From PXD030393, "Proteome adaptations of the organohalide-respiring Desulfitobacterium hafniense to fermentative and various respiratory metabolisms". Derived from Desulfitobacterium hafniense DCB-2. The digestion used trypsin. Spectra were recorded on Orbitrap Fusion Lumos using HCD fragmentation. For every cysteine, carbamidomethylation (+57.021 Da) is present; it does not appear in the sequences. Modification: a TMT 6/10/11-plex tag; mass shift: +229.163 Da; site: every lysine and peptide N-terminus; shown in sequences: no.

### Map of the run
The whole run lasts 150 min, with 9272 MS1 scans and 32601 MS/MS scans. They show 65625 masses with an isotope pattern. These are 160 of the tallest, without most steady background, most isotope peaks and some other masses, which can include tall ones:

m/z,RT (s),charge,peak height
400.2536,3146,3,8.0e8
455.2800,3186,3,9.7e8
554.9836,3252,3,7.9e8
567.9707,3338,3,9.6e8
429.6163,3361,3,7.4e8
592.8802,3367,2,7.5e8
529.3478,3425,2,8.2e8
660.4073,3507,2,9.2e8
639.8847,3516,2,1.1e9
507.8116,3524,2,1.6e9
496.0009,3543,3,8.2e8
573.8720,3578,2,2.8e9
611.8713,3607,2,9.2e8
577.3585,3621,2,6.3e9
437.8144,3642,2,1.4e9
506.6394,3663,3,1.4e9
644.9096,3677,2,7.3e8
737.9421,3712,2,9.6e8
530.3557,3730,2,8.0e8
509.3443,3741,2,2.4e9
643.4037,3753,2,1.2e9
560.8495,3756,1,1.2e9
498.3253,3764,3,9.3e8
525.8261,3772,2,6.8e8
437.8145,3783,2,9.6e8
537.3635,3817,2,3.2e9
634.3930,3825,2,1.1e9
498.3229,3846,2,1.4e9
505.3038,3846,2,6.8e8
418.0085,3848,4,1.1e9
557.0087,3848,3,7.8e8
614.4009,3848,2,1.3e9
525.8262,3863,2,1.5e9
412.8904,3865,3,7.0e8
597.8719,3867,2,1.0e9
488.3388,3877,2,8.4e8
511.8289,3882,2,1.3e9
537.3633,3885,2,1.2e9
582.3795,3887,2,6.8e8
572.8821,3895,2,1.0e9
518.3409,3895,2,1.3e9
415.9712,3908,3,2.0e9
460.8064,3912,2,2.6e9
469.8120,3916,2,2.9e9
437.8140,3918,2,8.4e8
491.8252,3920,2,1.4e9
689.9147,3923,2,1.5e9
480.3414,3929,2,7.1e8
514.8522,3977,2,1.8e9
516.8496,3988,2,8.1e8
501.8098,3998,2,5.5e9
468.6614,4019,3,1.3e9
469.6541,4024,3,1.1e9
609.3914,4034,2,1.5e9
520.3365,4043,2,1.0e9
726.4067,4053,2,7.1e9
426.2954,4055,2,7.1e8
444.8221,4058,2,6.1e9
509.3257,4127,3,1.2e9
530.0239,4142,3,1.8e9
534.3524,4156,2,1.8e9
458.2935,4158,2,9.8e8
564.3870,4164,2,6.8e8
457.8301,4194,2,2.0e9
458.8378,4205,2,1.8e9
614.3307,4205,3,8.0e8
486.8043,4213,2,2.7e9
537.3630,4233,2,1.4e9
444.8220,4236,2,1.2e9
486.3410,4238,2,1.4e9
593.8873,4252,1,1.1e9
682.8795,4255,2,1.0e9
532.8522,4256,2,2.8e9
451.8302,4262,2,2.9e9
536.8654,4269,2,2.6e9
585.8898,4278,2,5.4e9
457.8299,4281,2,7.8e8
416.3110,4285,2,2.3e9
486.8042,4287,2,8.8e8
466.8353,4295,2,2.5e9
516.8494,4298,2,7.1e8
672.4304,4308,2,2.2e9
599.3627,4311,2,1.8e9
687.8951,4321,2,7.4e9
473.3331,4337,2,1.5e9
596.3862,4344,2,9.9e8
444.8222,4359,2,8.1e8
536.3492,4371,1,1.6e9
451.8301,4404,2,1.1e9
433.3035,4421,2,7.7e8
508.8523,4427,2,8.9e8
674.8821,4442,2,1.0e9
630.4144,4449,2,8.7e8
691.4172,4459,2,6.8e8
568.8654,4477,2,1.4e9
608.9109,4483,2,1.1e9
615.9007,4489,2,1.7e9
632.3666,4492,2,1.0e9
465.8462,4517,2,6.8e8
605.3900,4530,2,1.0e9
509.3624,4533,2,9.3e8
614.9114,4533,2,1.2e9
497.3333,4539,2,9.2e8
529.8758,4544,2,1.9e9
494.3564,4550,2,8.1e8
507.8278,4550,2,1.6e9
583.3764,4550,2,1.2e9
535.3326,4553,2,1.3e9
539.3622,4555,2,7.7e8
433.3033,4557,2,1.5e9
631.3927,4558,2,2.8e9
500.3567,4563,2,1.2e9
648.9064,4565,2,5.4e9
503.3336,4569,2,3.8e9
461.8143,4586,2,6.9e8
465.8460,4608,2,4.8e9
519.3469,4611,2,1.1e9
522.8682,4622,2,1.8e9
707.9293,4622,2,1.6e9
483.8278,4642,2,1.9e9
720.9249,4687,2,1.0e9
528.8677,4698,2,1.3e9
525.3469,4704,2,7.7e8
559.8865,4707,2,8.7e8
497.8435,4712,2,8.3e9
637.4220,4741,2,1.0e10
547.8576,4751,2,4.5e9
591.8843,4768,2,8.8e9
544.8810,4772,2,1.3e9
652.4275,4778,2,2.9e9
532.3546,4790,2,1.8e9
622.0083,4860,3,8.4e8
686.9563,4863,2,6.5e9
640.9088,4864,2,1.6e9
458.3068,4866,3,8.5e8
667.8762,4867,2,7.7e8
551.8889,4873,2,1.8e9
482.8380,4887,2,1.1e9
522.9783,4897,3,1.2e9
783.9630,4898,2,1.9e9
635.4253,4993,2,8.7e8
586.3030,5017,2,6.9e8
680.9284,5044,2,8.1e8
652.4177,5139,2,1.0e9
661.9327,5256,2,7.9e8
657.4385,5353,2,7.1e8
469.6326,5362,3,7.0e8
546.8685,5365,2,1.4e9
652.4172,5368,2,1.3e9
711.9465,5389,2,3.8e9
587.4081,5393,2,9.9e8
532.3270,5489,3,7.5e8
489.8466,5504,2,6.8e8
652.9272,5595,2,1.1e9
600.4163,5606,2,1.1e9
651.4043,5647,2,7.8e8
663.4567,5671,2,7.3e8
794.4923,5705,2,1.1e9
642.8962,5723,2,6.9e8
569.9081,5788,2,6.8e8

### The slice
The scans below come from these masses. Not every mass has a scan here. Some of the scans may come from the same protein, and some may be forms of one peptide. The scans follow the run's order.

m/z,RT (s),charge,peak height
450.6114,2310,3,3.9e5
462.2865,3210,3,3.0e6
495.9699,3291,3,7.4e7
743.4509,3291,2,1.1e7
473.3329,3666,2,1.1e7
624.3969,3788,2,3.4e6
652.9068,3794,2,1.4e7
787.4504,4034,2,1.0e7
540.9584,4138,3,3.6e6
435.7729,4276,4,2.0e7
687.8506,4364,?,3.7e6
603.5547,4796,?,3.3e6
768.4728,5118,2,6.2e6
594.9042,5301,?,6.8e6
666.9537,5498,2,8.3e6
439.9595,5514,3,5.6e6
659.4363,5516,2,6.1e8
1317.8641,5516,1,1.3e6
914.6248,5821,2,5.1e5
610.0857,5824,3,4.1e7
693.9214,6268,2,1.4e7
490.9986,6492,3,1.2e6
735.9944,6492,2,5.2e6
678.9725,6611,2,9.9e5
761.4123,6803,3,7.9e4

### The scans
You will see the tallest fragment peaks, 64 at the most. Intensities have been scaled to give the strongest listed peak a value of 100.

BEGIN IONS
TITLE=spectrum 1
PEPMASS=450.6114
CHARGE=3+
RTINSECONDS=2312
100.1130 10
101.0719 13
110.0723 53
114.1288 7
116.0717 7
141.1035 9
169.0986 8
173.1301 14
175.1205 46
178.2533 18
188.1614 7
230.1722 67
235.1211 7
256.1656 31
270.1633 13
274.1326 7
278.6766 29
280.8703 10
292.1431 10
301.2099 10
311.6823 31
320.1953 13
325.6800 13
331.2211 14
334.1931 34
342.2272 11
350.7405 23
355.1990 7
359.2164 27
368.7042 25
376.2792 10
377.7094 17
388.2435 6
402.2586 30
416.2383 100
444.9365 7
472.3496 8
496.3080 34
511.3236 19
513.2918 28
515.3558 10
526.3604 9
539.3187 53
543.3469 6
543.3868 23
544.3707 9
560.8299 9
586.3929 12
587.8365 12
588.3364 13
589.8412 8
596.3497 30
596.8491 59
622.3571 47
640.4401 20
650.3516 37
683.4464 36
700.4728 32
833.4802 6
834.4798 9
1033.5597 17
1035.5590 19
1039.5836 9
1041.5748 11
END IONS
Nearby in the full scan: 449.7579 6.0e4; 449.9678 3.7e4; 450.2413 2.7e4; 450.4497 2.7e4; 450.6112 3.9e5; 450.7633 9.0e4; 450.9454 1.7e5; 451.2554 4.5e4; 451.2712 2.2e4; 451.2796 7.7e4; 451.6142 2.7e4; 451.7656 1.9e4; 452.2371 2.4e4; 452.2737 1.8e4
Sequence: EGPHPAKR, probability 98%
Assigned peaks: [(110.0723, "imm H"), (175.1205, "y1"), (230.1722, "intact tag"), (292.1431, "int. GPH"), (325.6800, "b4^2"), (331.2211, "a1"), (342.2272, "y4-NH3^2"), (350.7405, "y4^2"), (359.2164, "b1"), (388.2435, "a2"), (416.2383, "b2"), (444.9365, "precursor-NH3^3"), (496.3080, "y7^2"), (513.2918, "b3"), (515.3558, "y2-NH3"), (526.3604, "int. PAK"), (586.3929, "y3-NH3"), (622.3571, "a4"), (650.3516, "b4"), (683.4464, "y4-NH3"), (700.4728, "y4")]

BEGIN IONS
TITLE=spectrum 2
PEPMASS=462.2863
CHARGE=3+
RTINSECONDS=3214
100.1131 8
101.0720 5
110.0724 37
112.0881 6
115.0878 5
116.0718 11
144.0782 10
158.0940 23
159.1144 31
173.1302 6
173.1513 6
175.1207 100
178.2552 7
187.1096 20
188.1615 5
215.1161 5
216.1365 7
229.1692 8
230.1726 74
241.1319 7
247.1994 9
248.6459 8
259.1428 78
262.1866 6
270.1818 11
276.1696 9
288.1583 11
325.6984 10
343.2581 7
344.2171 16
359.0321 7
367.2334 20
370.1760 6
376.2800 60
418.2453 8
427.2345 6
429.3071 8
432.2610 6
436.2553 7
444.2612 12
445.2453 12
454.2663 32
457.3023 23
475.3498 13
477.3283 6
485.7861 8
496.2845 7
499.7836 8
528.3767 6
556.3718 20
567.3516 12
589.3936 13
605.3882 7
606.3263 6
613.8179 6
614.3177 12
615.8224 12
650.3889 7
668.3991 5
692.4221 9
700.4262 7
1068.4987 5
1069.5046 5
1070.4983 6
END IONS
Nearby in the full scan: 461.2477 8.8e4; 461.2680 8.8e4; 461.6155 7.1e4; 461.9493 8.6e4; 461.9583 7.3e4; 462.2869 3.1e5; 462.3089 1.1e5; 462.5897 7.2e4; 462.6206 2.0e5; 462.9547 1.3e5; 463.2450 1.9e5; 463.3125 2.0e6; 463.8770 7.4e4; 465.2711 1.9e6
Sequence: HSLTQNVK, probability 99%
Assigned peaks: [(101.0720, "imm Q"), (110.0724, "imm H"), (230.1726, "intact tag"), (325.6984, "b4-H2O^2"), (367.2334, "b1"), (376.2800, "y1"), (436.2553, "b2-H2O"), (454.2663, "b2"), (475.3498, "y2"), (496.2845, "b7-H2O^2"), (567.3516, "b3"), (589.3936, "y3"), (650.3889, "b4-H2O"), (668.3991, "b4"), (700.4262, "y4-NH3")]

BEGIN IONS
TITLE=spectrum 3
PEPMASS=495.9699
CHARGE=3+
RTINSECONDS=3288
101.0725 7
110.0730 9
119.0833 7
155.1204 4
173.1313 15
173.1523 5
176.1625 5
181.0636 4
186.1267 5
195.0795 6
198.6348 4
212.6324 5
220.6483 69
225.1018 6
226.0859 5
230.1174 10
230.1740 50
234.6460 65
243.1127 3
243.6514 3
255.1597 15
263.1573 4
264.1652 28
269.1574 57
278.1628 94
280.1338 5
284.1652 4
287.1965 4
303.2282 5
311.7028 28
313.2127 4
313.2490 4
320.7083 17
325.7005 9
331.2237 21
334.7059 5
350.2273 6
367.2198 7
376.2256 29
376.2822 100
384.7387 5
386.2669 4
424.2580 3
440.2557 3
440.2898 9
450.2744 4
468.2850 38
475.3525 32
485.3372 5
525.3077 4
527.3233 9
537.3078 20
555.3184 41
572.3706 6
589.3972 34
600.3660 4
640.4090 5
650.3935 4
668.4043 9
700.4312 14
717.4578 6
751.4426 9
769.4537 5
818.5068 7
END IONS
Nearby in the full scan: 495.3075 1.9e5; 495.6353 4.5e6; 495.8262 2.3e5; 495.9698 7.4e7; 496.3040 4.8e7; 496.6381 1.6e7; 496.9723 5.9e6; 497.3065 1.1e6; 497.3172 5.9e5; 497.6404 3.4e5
Relative to scan 2, this peptide measures about 101.05 Da heavier. Recurring here: scan 2's y1, y2 and y3. Moved by the same mass: scan 2's b1 to 468.2850 (b2 here), b2 to 555.3184 (b3 here), b3 to 668.4043 (b4 here), b4 to 769.4537 (b5 here).
Sequence: THSLTQNVK, probability 99%
Assigned peaks: [(101.0725, "imm Q"), (110.0730, "imm H"), (225.1018, "int. HS"), (230.1174, "int. TQ"), (230.1740, "intact tag"), (234.6460, "b2^2"), (243.1127, "int. QN"), (269.1574, "b3-H2O^2"), (278.1628, "b3^2"), (303.2282, "a1"), (325.7005, "b4-H2O^2"), (331.2237, "b1"), (334.7059, "b4^2"), (376.2256, "b5-H2O^2"), (376.2822, "y1"), (440.2557, "b6-H2O^2"), (440.2898, "a2"), (450.2744, "b2-H2O"), (468.2850, "b2"), (475.3525, "y2"), (527.3233, "a3"), (537.3078, "b3-H2O"), (555.3184, "b3"), (572.3706, "y3-NH3"), (589.3972, "y3"), (640.4090, "a4"), (650.3935, "b4-H2O"), (668.4043, "b4"), (700.4312, "y4-NH3"), (717.4578, "y4"), (751.4426, "b5-H2O"), (769.4537, "b5"), (818.5068, "y5")]

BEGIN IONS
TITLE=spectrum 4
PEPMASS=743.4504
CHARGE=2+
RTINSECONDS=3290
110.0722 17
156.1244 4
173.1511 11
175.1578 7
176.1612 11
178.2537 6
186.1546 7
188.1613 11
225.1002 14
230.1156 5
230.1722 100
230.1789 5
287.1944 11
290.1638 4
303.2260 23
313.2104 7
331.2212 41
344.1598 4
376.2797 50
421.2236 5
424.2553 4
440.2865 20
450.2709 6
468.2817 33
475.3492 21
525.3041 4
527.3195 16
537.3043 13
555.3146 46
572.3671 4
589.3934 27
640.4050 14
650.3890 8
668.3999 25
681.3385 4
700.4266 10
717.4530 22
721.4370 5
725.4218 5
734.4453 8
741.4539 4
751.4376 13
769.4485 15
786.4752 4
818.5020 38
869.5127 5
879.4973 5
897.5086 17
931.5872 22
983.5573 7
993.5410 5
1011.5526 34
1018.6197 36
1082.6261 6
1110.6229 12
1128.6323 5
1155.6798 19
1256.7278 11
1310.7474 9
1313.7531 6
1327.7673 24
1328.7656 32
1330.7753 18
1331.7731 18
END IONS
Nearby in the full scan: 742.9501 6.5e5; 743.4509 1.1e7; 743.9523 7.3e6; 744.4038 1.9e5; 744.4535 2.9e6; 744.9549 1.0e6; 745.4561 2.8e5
Same neutral mass as scan 3, at another charge and at about the same time. The peaks in common include that scan's b3, b4, b5, y1, y2, y3, y4 and y5.
Sequence: THSLTQNVK, probability 99%
Assigned peaks: [(110.0722, "imm H"), (225.1002, "int. HS"), (230.1156, "int. TQ"), (230.1722, "intact tag"), (303.2260, "a1"), (331.2212, "b1"), (344.1598, "int. TQN"), (376.2797, "y1"), (440.2865, "a2"), (450.2709, "b2-H2O"), (468.2817, "b2"), (475.3492, "y2"), (527.3195, "a3"), (537.3043, "b3-H2O"), (555.3146, "b3"), (572.3671, "y3-NH3"), (589.3934, "y3"), (640.4050, "a4"), (650.3890, "b4-H2O"), (668.3999, "b4"), (700.4266, "y4-NH3"), (717.4530, "y4"), (734.4453, "precursor-H2O^2"), (741.4539, "a5"), (751.4376, "b5-H2O"), (769.4485, "b5"), (818.5020, "y5"), (869.5127, "a6"), (879.4973, "b6-H2O"), (897.5086, "b6"), (931.5872, "y6"), (983.5573, "a7"), (993.5410, "b7-H2O"), (1011.5526, "b7"), (1018.6197, "y7"), (1082.6261, "a8"), (1110.6229, "b8"), (1155.6798, "y8")]

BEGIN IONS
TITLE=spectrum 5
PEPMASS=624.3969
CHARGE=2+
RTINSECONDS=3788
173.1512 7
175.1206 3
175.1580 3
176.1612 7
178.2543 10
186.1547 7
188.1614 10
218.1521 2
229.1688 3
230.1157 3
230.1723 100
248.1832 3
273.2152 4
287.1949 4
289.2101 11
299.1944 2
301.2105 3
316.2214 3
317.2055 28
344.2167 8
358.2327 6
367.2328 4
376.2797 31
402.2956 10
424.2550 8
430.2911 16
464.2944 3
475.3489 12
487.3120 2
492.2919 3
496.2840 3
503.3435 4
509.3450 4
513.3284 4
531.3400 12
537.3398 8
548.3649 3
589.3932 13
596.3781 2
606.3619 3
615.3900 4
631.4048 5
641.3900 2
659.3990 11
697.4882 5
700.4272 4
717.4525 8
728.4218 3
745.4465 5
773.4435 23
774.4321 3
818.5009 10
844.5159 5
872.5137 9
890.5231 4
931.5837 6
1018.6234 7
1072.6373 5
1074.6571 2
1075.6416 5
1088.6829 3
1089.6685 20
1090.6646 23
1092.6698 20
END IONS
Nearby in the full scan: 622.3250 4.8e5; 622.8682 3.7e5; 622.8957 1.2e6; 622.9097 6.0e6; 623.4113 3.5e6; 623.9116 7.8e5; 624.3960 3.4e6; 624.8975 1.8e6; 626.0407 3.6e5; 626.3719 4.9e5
Compared with scan 2, the neutral mass is about 137.06 Da lighter. Shared peaks include that scan's y1, y2 and y3. Moved by the same mass: scan 2's b2 to 317.2055 (b1 here), b3 to 430.2911 (b2 here), b4 to 531.3400 (b3 here).
Sequence: SLTQNVK, probability 99%
Assigned peaks: [(230.1723, "intact tag"), (289.2101, "a1"), (317.2055, "b1"), (376.2797, "y1"), (402.2956, "a2"), (430.2911, "b2"), (475.3489, "y2"), (503.3435, "a3"), (513.3284, "b3-H2O"), (531.3400, "b3"), (589.3932, "y3"), (615.3900, "precursor-H2O^2"), (631.4048, "a4"), (641.3900, "b4-H2O"), (659.3990, "b4"), (700.4272, "y4-NH3"), (717.4525, "y4"), (745.4465, "a5"), (773.4435, "b5"), (818.5009, "y5"), (844.5159, "a6"), (872.5137, "b6"), (931.5837, "y6")]

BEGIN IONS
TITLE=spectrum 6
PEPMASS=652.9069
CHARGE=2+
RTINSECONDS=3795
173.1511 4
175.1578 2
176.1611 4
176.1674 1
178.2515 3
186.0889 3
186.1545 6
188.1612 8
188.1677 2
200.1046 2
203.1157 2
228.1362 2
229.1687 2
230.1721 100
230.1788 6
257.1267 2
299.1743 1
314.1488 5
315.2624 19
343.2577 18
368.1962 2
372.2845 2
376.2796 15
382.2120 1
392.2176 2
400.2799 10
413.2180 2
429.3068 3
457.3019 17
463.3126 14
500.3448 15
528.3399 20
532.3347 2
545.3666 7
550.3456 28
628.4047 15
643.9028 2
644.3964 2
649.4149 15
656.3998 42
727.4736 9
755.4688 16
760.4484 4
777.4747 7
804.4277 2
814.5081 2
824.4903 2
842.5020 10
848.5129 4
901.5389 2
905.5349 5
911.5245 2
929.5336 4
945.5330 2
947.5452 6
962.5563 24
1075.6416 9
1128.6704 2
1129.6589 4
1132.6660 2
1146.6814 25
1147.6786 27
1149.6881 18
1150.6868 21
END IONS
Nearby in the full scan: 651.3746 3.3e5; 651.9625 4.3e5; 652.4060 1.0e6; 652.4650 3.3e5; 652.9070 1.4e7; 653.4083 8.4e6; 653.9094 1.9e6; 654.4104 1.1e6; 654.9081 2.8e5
Sequence: LGGAQVSSK, probability 99%
Assigned peaks: [(186.0889, "int. GGA"), (200.1046, "int. AQ"), (228.1362, "int. QV"), (230.1721, "intact tag"), (257.1267, "int. GAQ"), (299.1743, "int. AQV"), (314.1488, "int. GGAQ"), (315.2624, "a1"), (343.2577, "b1"), (372.2845, "a2"), (376.2796, "y1"), (400.2799, "b2"), (429.3068, "a3"), (457.3019, "b3"), (463.3126, "y2"), (500.3448, "a4"), (528.3399, "b4"), (532.3347, "y3-H2O"), (550.3456, "y3"), (628.4047, "a5"), (643.9028, "precursor-H2O^2"), (644.3964, "precursor-NH3^2"), (649.4149, "y4"), (656.3998, "b5"), (727.4736, "a6"), (755.4688, "b6"), (760.4484, "y5-NH3"), (777.4747, "y5"), (814.5081, "a7"), (824.4903, "b7-H2O"), (842.5020, "b7"), (848.5129, "y6"), (901.5389, "a8"), (905.5349, "y7"), (911.5245, "b8-H2O"), (929.5336, "b8"), (945.5330, "y8-NH3"), (962.5563, "y8")]

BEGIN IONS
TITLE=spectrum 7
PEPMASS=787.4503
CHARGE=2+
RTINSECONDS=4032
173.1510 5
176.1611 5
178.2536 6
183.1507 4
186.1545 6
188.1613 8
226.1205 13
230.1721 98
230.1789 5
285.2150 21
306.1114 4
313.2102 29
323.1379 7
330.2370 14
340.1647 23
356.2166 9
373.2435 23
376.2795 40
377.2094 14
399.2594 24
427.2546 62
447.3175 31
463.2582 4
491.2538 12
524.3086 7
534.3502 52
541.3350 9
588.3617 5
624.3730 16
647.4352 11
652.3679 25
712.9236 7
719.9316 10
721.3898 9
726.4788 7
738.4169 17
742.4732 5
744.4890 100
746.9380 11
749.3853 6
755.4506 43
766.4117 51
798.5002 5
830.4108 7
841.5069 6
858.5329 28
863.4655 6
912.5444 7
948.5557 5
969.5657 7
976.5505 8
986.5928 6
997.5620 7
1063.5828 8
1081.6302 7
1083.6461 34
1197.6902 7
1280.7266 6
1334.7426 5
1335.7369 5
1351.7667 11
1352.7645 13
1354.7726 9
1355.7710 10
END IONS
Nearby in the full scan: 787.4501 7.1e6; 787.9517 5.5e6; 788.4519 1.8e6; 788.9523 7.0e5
Sequence: M(ox)NPQNPLSAK, probability 99%
Assigned peaks: [(230.1721, "intact tag"), (340.1647, "int. NPQ"), (376.2795, "y1"), (377.2094, "b1"), (427.2546, "b2-CH4SO"), (447.3175, "y2"), (463.2582, "a2"), (491.2538, "b2"), (524.3086, "b3-CH4SO"), (534.3502, "y3"), (647.4352, "y4"), (652.3679, "b4-CH4SO"), (726.4788, "y5-H2O"), (744.4890, "y5"), (755.4506, "precursor-CH4SO^2"), (766.4117, "b5-CH4SO"), (830.4108, "b5"), (841.5069, "y6-NH3"), (858.5329, "y6"), (863.4655, "b6-CH4SO"), (969.5657, "y7-NH3"), (976.5505, "b7-CH4SO"), (986.5928, "y7"), (1063.5828, "b8-CH4SO"), (1083.6461, "y8"), (1197.6902, "y9")]

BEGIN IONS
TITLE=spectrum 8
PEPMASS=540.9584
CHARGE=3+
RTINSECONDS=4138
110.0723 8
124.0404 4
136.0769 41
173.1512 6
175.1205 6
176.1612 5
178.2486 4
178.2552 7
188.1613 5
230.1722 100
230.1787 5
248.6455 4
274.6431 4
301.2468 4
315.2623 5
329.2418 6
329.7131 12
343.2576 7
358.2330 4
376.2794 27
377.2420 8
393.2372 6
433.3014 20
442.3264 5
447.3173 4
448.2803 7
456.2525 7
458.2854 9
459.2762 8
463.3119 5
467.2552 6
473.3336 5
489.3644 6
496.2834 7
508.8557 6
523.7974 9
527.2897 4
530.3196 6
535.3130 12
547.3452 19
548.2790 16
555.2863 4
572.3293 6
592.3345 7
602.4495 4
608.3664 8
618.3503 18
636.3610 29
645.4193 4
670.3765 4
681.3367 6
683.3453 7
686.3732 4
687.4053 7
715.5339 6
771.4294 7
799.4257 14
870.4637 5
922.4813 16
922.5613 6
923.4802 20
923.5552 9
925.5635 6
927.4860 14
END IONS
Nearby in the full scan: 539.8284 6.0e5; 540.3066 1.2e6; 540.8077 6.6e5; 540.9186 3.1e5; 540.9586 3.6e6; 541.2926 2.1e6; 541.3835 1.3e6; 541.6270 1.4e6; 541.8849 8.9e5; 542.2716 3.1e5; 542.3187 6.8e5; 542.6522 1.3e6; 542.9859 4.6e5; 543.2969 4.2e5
Sequence: FASTYAGM(ox)NGK, probability 99%
Assigned peaks: [(136.0769, "imm Y"), (230.1722, "intact tag"), (376.2794, "y1"), (377.2420, "b1"), (433.3014, "y2"), (448.2803, "b2"), (530.3196, "y3-NH3"), (535.3130, "b3"), (547.3452, "y3"), (608.3664, "a4"), (618.3503, "b4-H2O"), (636.3610, "b4"), (687.4053, "y5-CH4SO"), (771.4294, "a5"), (799.4257, "b5"), (870.4637, "b6"), (927.4860, "b7")]

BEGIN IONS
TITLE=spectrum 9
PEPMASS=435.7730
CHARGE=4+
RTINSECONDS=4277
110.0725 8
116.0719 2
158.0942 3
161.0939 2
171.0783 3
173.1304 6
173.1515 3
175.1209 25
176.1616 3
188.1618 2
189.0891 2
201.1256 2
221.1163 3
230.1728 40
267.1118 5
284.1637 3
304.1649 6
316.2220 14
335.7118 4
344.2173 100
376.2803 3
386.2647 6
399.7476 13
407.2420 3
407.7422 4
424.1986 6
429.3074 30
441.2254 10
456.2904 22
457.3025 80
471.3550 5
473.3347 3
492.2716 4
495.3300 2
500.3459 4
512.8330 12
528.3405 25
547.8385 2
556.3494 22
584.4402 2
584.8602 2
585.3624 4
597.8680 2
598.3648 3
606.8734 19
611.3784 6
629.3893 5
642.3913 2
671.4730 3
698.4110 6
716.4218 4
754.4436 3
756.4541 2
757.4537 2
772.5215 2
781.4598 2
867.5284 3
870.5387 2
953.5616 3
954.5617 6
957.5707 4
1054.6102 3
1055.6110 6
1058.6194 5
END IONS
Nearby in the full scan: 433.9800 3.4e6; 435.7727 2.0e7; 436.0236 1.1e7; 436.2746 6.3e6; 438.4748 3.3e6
Sequence: NLATSLLKHER, probability 99%
Assigned peaks: [(110.0725, "imm H"), (158.0942, "y1-NH3"), (161.0939, "int. TS-CO"), (171.0783, "int. TS-H2O"), (173.1304, "int. SL-CO"), (175.1209, "y1"), (189.0891, "int. TS"), (201.1256, "int. SL"), (221.1163, "y3^2"), (230.1728, "intact tag"), (267.1118, "int. HE"), (304.1649, "y2"), (316.2220, "a1"), (344.2173, "b1"), (399.7476, "y4^2"), (424.1986, "y3-NH3"), (429.3074, "a2"), (441.2254, "y3"), (456.2904, "y5^2"), (457.3025, "b2"), (471.3550, "int. LK"), (495.3300, "int. KH"), (500.3459, "a3"), (512.8330, "y6^2"), (528.3405, "b3"), (547.8385, "y7-NH3^2"), (556.3494, "y7^2"), (584.4402, "int. LLK"), (597.8680, "y8-H2O^2"), (598.3648, "y8-NH3^2"), (606.8734, "y8^2"), (611.3784, "b4-H2O"), (629.3893, "b4"), (642.3913, "y9^2"), (671.4730, "int. SLLK"), (698.4110, "b5-H2O"), (716.4218, "b5"), (781.4598, "y4-NH3"), (870.5387, "precursor^2")]

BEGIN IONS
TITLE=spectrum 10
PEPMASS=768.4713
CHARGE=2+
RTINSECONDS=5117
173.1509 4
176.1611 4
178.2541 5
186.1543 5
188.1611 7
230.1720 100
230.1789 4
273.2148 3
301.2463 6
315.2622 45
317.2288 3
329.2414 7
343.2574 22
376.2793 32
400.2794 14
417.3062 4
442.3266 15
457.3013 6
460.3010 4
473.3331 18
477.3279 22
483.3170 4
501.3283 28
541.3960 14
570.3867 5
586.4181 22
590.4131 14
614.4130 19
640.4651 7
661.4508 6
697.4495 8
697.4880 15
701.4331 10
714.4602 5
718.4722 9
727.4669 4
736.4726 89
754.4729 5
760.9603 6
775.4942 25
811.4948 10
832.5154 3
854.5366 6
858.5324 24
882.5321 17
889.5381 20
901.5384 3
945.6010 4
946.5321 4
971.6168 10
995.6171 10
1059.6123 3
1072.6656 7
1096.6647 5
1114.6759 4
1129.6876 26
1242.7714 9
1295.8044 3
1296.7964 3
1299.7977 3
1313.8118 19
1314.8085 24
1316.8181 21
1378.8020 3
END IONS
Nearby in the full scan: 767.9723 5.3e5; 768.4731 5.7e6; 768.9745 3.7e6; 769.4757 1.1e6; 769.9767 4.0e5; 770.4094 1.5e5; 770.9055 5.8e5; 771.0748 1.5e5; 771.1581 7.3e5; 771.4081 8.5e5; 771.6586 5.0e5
Sequence: IGTLM(ox)GGALTK, probability 99%
Assigned peaks: [(230.1720, "intact tag"), (315.2622, "a1"), (343.2574, "b1"), (376.2793, "y1"), (400.2794, "b2"), (460.3010, "y2-NH3"), (473.3331, "a3"), (477.3279, "y2"), (483.3170, "b3-H2O"), (501.3283, "b3"), (586.4181, "a4"), (590.4131, "y3"), (614.4130, "b4"), (661.4508, "y4"), (697.4495, "b5-CH4SO"), (718.4722, "y5"), (736.4726, "precursor-CH4SO^2"), (754.4729, "b6-CH4SO"), (775.4942, "y6"), (811.4948, "b7-CH4SO"), (858.5324, "y7-CH4SO"), (882.5321, "b8-CH4SO"), (946.5321, "b8"), (971.6168, "y8-CH4SO"), (995.6171, "b9-CH4SO"), (1059.6123, "b9"), (1072.6656, "y9-CH4SO"), (1096.6647, "b10-CH4SO"), (1129.6876, "y10-CH4SO")]

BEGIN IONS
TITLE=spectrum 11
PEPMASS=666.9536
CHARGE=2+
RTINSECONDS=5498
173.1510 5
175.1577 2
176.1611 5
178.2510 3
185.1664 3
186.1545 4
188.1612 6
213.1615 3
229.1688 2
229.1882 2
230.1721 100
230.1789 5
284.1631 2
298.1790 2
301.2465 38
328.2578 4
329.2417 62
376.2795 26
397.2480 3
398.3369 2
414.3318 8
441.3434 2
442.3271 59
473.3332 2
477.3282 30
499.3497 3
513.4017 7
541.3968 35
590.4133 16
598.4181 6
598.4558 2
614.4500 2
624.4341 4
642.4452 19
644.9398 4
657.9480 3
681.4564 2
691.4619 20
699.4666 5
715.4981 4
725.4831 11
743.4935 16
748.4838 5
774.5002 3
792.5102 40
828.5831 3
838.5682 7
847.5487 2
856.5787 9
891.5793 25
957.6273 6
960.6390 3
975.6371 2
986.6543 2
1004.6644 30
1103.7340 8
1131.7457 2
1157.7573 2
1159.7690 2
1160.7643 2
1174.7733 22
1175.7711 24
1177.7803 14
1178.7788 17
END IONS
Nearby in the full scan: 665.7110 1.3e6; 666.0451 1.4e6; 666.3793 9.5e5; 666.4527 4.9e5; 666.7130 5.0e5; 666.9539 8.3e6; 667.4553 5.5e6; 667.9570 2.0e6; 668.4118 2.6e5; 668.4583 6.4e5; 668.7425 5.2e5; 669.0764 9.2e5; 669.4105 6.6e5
Sequence: VLVTTLTK, probability 99%
Assigned peaks: [(185.1664, "int. LV-CO"), (213.1615, "int. LV"), (230.1721, "intact tag"), (301.2465, "a1"), (329.2417, "b1"), (376.2795, "y1"), (414.3318, "a2"), (442.3271, "b2"), (477.3282, "y2"), (513.4017, "a3"), (541.3968, "b3"), (590.4133, "y3"), (614.4500, "a4"), (624.4341, "b4-H2O"), (642.4452, "b4"), (657.9480, "precursor-H2O^2"), (691.4619, "y4"), (715.4981, "a5"), (725.4831, "b5-H2O"), (743.4935, "b5"), (774.5002, "y5-H2O"), (792.5102, "y5"), (828.5831, "a6"), (838.5682, "b6-H2O"), (856.5787, "b6"), (891.5793, "y6"), (957.6273, "b7"), (986.6543, "y7-H2O"), (1004.6644, "y7")]

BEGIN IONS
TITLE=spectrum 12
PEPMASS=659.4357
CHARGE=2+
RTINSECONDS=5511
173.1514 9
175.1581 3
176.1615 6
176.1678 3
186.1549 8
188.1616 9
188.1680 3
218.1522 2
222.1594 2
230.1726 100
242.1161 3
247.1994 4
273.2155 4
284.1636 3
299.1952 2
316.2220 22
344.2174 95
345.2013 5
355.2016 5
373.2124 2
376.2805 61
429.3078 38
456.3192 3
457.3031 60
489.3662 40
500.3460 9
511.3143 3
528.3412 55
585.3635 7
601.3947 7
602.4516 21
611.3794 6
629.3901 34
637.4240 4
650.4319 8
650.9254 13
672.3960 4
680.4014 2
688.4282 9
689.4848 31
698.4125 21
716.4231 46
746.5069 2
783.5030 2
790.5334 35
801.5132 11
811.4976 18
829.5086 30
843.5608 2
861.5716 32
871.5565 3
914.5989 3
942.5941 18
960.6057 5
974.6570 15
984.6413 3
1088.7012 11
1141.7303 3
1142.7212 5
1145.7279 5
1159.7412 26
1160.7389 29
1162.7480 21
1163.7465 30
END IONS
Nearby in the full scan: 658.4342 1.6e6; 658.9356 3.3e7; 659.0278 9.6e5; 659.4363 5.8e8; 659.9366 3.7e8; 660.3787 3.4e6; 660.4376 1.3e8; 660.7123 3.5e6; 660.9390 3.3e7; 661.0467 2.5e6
Against scan 9, this peptide measures about 422.21 Da lighter. The peaks in common include that scan's b1, b2, b3, b4 and b5.
Sequence: NLATSLLK, probability 99%
Assigned peaks: [(230.1726, "intact tag"), (316.2220, "a1"), (344.2174, "b1"), (373.2124, "int. LATS"), (376.2805, "y1"), (429.3078, "a2"), (457.3031, "b2"), (489.3662, "y2"), (500.3460, "a3"), (511.3143, "b3-NH3"), (528.3412, "b3"), (601.3947, "a4"), (602.4516, "y3"), (611.3794, "b4-H2O"), (629.3901, "b4"), (650.4319, "precursor-H2O^2"), (650.9254, "precursor-NH3^2"), (688.4282, "a5"), (689.4848, "y4"), (698.4125, "b5-H2O"), (716.4231, "b5"), (790.5334, "y5"), (801.5132, "a6"), (811.4976, "b6-H2O"), (829.5086, "b6"), (843.5608, "y6-H2O"), (861.5716, "y6"), (914.5989, "a7"), (942.5941, "b7"), (974.6570, "y7")]

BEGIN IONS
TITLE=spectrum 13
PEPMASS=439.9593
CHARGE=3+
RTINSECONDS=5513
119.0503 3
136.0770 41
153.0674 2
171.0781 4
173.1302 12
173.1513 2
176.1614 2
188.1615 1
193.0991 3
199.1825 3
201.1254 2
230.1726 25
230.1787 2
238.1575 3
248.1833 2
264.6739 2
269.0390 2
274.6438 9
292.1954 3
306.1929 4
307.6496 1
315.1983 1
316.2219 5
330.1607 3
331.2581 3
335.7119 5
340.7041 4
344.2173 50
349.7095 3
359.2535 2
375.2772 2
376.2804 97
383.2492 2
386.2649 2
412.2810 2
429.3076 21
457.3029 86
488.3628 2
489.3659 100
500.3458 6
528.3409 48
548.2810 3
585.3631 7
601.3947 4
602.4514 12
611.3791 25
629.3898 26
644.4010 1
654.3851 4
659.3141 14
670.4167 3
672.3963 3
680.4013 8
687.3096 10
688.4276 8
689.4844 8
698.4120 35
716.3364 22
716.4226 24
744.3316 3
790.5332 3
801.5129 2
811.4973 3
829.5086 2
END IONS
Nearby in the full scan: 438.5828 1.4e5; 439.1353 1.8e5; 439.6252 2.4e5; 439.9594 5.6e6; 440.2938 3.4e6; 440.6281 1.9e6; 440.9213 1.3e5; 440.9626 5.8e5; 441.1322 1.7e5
Same neutral mass as scan 12, at another charge and at about the same time. Shared peaks include that scan's b4, b5, b6, y1, y2, y3, y4 and y5.
Sequence: NLATSLLK, probability 99%
Assigned peaks: [(173.1302, "int. SL-CO"), (201.1254, "int. SL"), (230.1726, "intact tag"), (316.2219, "a1"), (344.2173, "b1"), (359.2535, "y1-NH3"), (376.2804, "y1"), (429.3076, "a2"), (457.3029, "b2"), (489.3659, "y2"), (500.3458, "a3"), (528.3409, "b3"), (601.3947, "a4"), (602.4514, "y3"), (611.3791, "b4-H2O"), (629.3898, "b4"), (688.4276, "a5"), (689.4844, "y4"), (698.4120, "b5-H2O"), (716.4226, "b5"), (790.5332, "y5"), (801.5129, "a6"), (811.4973, "b6-H2O"), (829.5086, "b6")]

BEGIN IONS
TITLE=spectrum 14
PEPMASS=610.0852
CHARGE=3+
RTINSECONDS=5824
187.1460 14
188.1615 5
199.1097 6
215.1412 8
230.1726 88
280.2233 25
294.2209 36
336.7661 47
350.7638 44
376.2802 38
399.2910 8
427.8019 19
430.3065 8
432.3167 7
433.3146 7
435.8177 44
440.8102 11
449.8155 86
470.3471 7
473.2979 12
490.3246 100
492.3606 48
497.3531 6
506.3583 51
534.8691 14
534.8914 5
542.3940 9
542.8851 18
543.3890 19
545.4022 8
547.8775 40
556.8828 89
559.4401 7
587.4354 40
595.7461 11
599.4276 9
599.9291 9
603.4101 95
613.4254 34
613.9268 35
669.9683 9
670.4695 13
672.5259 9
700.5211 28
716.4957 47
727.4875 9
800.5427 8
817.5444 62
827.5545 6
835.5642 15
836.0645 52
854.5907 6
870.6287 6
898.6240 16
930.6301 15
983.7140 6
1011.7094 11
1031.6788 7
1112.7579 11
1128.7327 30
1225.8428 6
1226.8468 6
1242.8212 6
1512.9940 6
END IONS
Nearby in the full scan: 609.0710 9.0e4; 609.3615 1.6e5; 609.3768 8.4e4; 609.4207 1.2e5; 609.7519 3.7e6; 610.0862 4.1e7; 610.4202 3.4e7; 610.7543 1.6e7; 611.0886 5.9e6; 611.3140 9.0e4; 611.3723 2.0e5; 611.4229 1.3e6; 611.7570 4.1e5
Sequence: KLPTITLLNK, probability 99%
Assigned peaks: [(187.1460, "int. TI-CO"), (199.1097, "int. PT"), (215.1412, "int. TI"), (230.1726, "intact tag"), (294.2209, "b1^2"), (350.7638, "b2^2"), (376.2802, "y1"), (399.2910, "b3^2"), (440.8102, "b4-H2O^2"), (449.8155, "b4^2"), (473.2979, "y2-NH3"), (490.3246, "y2"), (497.3531, "b5-H2O^2"), (506.3583, "b5^2"), (547.8775, "b6-H2O^2"), (556.8828, "b6^2"), (559.4401, "a1"), (587.4354, "b1"), (603.4101, "y3"), (613.4254, "b7^2"), (613.9268, "b7^2 M+1"), (669.9683, "b8^2"), (670.4695, "b8^2 M+1"), (672.5259, "a2"), (700.5211, "b2"), (716.4957, "y4"), (817.5444, "y5"), (870.6287, "a4"), (898.6240, "b4"), (930.6301, "y6"), (983.7140, "a5"), (1011.7094, "b5"), (1031.6788, "y7"), (1112.7579, "b6"), (1128.7327, "y8"), (1225.8428, "b7"), (1226.8468, "b7 M+1")]

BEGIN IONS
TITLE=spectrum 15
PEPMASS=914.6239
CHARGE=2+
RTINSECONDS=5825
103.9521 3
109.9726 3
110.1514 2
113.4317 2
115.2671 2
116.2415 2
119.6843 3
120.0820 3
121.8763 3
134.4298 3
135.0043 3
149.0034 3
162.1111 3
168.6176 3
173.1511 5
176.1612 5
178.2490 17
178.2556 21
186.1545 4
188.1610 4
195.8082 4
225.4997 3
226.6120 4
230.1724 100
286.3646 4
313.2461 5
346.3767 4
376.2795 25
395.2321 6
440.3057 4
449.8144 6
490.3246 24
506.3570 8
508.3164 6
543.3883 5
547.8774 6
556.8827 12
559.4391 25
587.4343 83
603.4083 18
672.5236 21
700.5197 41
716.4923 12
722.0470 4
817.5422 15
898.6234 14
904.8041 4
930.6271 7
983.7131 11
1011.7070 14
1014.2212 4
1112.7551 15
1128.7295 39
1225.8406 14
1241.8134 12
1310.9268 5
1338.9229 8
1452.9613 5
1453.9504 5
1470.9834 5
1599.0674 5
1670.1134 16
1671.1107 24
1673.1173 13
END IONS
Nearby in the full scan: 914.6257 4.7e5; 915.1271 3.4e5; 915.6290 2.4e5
Same neutral mass as scan 14, at another charge and at about the same time. Shared peaks include that scan's b7, y1, y2, y3, y4, y5, y6 and y8.
Sequence: KLPTITLLNK, probability 99%
Assigned peaks: [(230.1724, "intact tag"), (376.2795, "y1"), (490.3246, "y2"), (506.3570, "b5^2"), (547.8774, "b6-H2O^2"), (556.8827, "b6^2"), (559.4391, "a1"), (587.4343, "b1"), (603.4083, "y3"), (672.5236, "a2"), (700.5197, "b2"), (716.4923, "y4"), (817.5422, "y5"), (898.6234, "b4"), (930.6271, "y6"), (983.7131, "a5"), (1011.7070, "b5"), (1112.7551, "b6"), (1128.7295, "y8"), (1225.8406, "b7"), (1241.8134, "y9"), (1310.9268, "a8"), (1338.9229, "b8"), (1452.9613, "b9")]

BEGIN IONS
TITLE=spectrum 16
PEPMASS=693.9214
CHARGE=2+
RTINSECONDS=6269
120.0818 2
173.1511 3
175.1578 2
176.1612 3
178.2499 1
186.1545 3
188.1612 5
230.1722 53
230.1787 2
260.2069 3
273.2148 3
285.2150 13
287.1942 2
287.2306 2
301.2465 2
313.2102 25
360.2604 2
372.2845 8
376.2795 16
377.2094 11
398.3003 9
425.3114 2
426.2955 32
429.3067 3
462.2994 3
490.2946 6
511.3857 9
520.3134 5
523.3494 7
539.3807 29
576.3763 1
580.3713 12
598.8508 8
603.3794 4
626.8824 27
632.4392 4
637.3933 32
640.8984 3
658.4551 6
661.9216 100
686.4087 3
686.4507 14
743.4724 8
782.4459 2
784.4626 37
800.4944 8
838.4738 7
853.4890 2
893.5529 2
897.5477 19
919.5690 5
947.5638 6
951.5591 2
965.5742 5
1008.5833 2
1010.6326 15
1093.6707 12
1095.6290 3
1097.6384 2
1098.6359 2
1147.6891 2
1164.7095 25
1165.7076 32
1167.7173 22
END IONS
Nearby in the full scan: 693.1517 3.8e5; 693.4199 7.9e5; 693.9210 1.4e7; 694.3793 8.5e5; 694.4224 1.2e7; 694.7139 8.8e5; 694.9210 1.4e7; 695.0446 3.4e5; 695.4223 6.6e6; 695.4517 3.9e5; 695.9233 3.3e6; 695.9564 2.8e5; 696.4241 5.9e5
Sequence: M(ox)LLFGGFK, probability 99%
Assigned peaks: [(120.0818, "imm F"), (230.1722, "intact tag"), (376.2795, "y1"), (377.2094, "b1"), (426.2955, "b2-CH4SO"), (462.2994, "a2"), (490.2946, "b2"), (523.3494, "y2"), (539.3807, "b3-CH4SO"), (580.3713, "y3"), (603.3794, "b3"), (637.3933, "y4"), (661.9216, "precursor-CH4SO^2"), (686.4507, "b4-CH4SO"), (743.4724, "b5-CH4SO"), (784.4626, "y5"), (800.4944, "b6-CH4SO"), (897.5477, "y6"), (947.5638, "b7-CH4SO"), (1010.6326, "y7")]

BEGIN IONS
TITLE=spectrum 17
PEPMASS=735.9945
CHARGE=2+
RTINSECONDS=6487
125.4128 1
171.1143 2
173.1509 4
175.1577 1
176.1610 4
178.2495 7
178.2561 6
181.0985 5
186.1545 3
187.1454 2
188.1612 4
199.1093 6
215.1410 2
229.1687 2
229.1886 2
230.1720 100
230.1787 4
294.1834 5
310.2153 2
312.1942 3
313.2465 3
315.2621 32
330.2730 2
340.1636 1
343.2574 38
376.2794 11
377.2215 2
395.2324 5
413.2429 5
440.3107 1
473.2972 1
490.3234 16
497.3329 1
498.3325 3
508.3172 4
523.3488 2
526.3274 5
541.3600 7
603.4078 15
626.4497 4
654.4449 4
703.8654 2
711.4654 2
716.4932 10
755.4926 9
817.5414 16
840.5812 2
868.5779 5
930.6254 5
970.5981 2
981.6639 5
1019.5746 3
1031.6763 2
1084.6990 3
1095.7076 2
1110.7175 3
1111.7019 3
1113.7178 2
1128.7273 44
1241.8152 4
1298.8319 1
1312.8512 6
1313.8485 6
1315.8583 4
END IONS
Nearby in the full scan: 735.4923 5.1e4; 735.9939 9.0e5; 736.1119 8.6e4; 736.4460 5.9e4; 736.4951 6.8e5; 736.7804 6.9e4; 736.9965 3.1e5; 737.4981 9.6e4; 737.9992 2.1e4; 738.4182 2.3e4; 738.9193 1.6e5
Against scan 15, the neutral mass is about 357.26 Da lighter. The peaks in common include scan 15's y1, y2, y3, y4, y5, y6 and y8. Shifted by that mass: scan 15's b2 to 343.2574 (b1 here), b4 to 541.3600 (b3 here), b5 to 654.4449 (b4 here), b6 to 755.4926 (b5 here), b7 to 868.5779 (b6 here).
Sequence: LPTITLLNK, probability 99%
Assigned peaks: [(171.1143, "int. PT-CO"), (181.0985, "int. PT-H2O"), (187.1454, "int. TI-CO"), (199.1093, "int. PT"), (215.1410, "int. TI"), (230.1720, "intact tag"), (294.1834, "int. PTI-H2O"), (312.1942, "int. PTI"), (315.2621, "a1"), (343.2574, "b1"), (376.2794, "y1"), (413.2429, "int. PTIT"), (440.3107, "b2"), (473.2972, "y2-NH3"), (490.3234, "y2"), (523.3488, "b3-H2O"), (526.3274, "int. PTITL"), (541.3600, "b3"), (603.4078, "y3"), (626.4497, "a4"), (654.4449, "b4"), (716.4932, "y4"), (755.4926, "b5"), (817.5414, "y5"), (840.5812, "a6"), (868.5779, "b6"), (930.6254, "y6"), (981.6639, "b7"), (1031.6763, "y7"), (1095.7076, "b8"), (1110.7175, "y8-H2O"), (1111.7019, "y8-NH3"), (1128.7273, "y8")]

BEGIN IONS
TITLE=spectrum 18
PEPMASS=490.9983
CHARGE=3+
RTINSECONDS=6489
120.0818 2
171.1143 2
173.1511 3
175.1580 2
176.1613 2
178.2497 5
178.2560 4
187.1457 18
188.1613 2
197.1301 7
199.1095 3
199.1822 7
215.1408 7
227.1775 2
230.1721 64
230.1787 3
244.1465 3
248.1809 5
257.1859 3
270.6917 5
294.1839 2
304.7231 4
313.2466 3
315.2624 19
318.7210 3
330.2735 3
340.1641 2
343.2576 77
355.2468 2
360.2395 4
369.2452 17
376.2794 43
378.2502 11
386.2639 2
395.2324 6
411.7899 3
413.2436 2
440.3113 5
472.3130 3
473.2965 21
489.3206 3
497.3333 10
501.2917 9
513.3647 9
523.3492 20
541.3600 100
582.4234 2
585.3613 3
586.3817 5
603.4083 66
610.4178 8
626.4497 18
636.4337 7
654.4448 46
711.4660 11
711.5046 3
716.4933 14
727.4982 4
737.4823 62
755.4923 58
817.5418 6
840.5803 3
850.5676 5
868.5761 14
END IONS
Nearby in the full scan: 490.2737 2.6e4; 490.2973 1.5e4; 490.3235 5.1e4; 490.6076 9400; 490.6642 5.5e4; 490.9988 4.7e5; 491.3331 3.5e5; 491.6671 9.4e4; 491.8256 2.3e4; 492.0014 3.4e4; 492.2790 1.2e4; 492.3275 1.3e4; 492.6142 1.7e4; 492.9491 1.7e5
Same neutral mass as scan 17, at another charge and at about the same time. Shared peaks include that scan's b3, b4, b5, b6, y1, y3, y4 and y5.
Sequence: LPTITLLNK, probability 99%
Assigned peaks: [(171.1143, "int. PT-CO"), (187.1457, "int. TI-CO"), (197.1301, "int. TI-H2O"), (199.1095, "int. PT"), (199.1822, "int. LL-CO"), (215.1408, "int. TI"), (227.1775, "int. LL"), (230.1721, "intact tag"), (315.2624, "a1"), (343.2576, "b1"), (376.2794, "y1"), (413.2436, "int. PTIT"), (440.3113, "b2"), (472.3130, "y2-H2O"), (473.2965, "y2-NH3"), (513.3647, "a3"), (523.3492, "b3-H2O"), (541.3600, "b3"), (586.3817, "y3-NH3"), (603.4083, "y3"), (626.4497, "a4"), (636.4337, "b4-H2O"), (654.4448, "b4"), (716.4933, "y4"), (727.4982, "a5"), (737.4823, "b5-H2O"), (755.4923, "b5"), (817.5418, "y5"), (840.5803, "a6"), (850.5676, "b6-H2O"), (868.5761, "b6")]

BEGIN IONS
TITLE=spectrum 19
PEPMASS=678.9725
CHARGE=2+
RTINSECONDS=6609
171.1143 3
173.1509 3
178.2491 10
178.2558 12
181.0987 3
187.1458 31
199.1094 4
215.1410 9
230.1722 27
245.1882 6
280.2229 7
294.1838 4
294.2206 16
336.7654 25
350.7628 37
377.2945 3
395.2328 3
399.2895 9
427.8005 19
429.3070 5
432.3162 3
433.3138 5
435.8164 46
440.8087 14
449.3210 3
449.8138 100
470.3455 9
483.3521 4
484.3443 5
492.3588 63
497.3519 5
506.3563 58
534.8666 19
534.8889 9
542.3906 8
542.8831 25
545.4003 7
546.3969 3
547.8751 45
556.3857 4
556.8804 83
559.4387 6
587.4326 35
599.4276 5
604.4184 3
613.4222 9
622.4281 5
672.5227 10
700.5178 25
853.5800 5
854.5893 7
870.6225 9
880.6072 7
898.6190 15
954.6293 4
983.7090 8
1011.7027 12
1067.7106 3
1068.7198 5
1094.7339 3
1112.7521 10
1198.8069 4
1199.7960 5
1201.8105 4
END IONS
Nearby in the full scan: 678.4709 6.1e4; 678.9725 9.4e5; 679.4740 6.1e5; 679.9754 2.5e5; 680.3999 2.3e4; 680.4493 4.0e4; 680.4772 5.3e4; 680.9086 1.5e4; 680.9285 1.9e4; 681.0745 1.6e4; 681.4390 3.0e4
Compared with scan 15, this peptide measures about 471.30 Da lighter. The peaks in common include scan 15's b1, b2, b4, b5, b5^2, b6 and b6^2. Shifted by that mass: scan 15's y4 to 245.1882 (y2 here).
Sequence: KLPTITLL, probability 98%
Assigned peaks: [(171.1143, "int. PT-CO"), (181.0987, "int. PT-H2O"), (187.1458, "int. TI-CO"), (199.1094, "int. PT"), (215.1410, "int. TI"), (230.1722, "intact tag"), (245.1882, "y2"), (440.8087, "b4-H2O^2"), (449.8138, "b4^2"), (497.3519, "b5-H2O^2"), (506.3563, "b5^2"), (547.8751, "b6-H2O^2"), (556.8804, "b6^2"), (559.4387, "a1"), (587.4326, "b1"), (604.4184, "b7-H2O^2"), (613.4222, "b7^2"), (672.5227, "a2"), (700.5178, "b2"), (870.6225, "a4"), (880.6072, "b4-H2O"), (898.6190, "b4"), (983.7090, "a5"), (1011.7027, "b5"), (1094.7339, "b6-H2O"), (1112.7521, "b6")]

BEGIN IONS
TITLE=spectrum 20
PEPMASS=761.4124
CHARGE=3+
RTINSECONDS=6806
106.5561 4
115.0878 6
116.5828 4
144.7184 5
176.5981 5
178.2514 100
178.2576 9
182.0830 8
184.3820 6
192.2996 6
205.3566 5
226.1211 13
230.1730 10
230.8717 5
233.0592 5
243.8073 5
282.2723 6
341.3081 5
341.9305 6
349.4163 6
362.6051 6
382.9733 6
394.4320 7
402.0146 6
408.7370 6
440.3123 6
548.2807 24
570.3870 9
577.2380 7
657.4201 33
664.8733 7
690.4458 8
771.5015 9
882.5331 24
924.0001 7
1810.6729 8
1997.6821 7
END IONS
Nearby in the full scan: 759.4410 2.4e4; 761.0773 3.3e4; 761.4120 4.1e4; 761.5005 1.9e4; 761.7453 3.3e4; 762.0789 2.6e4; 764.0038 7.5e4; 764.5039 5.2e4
Sequence: unknown

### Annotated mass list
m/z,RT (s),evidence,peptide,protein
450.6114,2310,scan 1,EGPHPAKR,rsmH
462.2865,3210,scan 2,HSLTQNVK,RNAP delta factor (B8FZ88)
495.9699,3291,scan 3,THSLTQNVK,RNAP delta factor (B8FZ88)
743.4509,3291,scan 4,THSLTQNVK,RNAP delta factor (B8FZ88)
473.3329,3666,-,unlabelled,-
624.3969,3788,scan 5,SLTQNVK,RNAP delta factor (B8FZ88)
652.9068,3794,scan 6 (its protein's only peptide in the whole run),LGGAQVSSK,murB (rests on one peptide)
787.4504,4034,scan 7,M(ox)NPQNPLSAK,rsmH
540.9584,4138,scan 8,FASTYAGM(ox)NGK,Inner-membrane translocator (B8FSS7)
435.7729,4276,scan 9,NLATSLLKHER,rplQ
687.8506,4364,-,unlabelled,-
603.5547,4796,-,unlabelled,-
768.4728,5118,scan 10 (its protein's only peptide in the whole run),IGTLM(ox)GGALTK,DUF1538 domain-containing protein (B8G0Y7) (rests on one peptide)
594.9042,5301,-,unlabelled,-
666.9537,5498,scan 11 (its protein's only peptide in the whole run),VLVTTLTK,uvrB (rests on one peptide)
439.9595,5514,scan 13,NLATSLLK,rplQ
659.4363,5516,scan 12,NLATSLLK,rplQ
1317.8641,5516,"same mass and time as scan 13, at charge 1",NLATSLLK,rplQ
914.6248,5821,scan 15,KLPTITLLNK,RNAP delta factor (B8FZ88)
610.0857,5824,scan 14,KLPTITLLNK,RNAP delta factor (B8FZ88)
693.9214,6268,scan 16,M(ox)LLFGGFK,Inner-membrane translocator (B8FSS7)
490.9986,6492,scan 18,LPTITLLNK,RNAP delta factor (B8FZ88)
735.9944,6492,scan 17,LPTITLLNK,RNAP delta factor (B8FZ88)
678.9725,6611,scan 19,KLPTITLL,RNAP delta factor (B8FZ88)
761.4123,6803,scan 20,unlabelled,-

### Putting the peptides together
- Scans 1 and 7: 2 peptides of Ribosomal RNA small subunit methyltransferase H (rsmH, B8FT64). These scans cover residues 127-136 and 197-204 of its 310 residues.
- Scans 2, 3, 4, 5, 14, 15, 17, 18 and 19: 6 peptides of RNAP delta factor (Dhaf_4845, B8FZ88). These scans cover residues 8-16 and 90-99 of its 145 residues.
- Scans 8 and 16: 2 peptides of Inner-membrane translocator (Dhaf_2257, B8FSS7). These scans cover residues 58-65 and 239-249 of its 409 residues.
- Scans 9, 12 and 13: 2 peptides of Large ribosomal subunit protein bL17 (rplQ, B8G1Z5). These scans cover residues 19-29 of its 112 residues.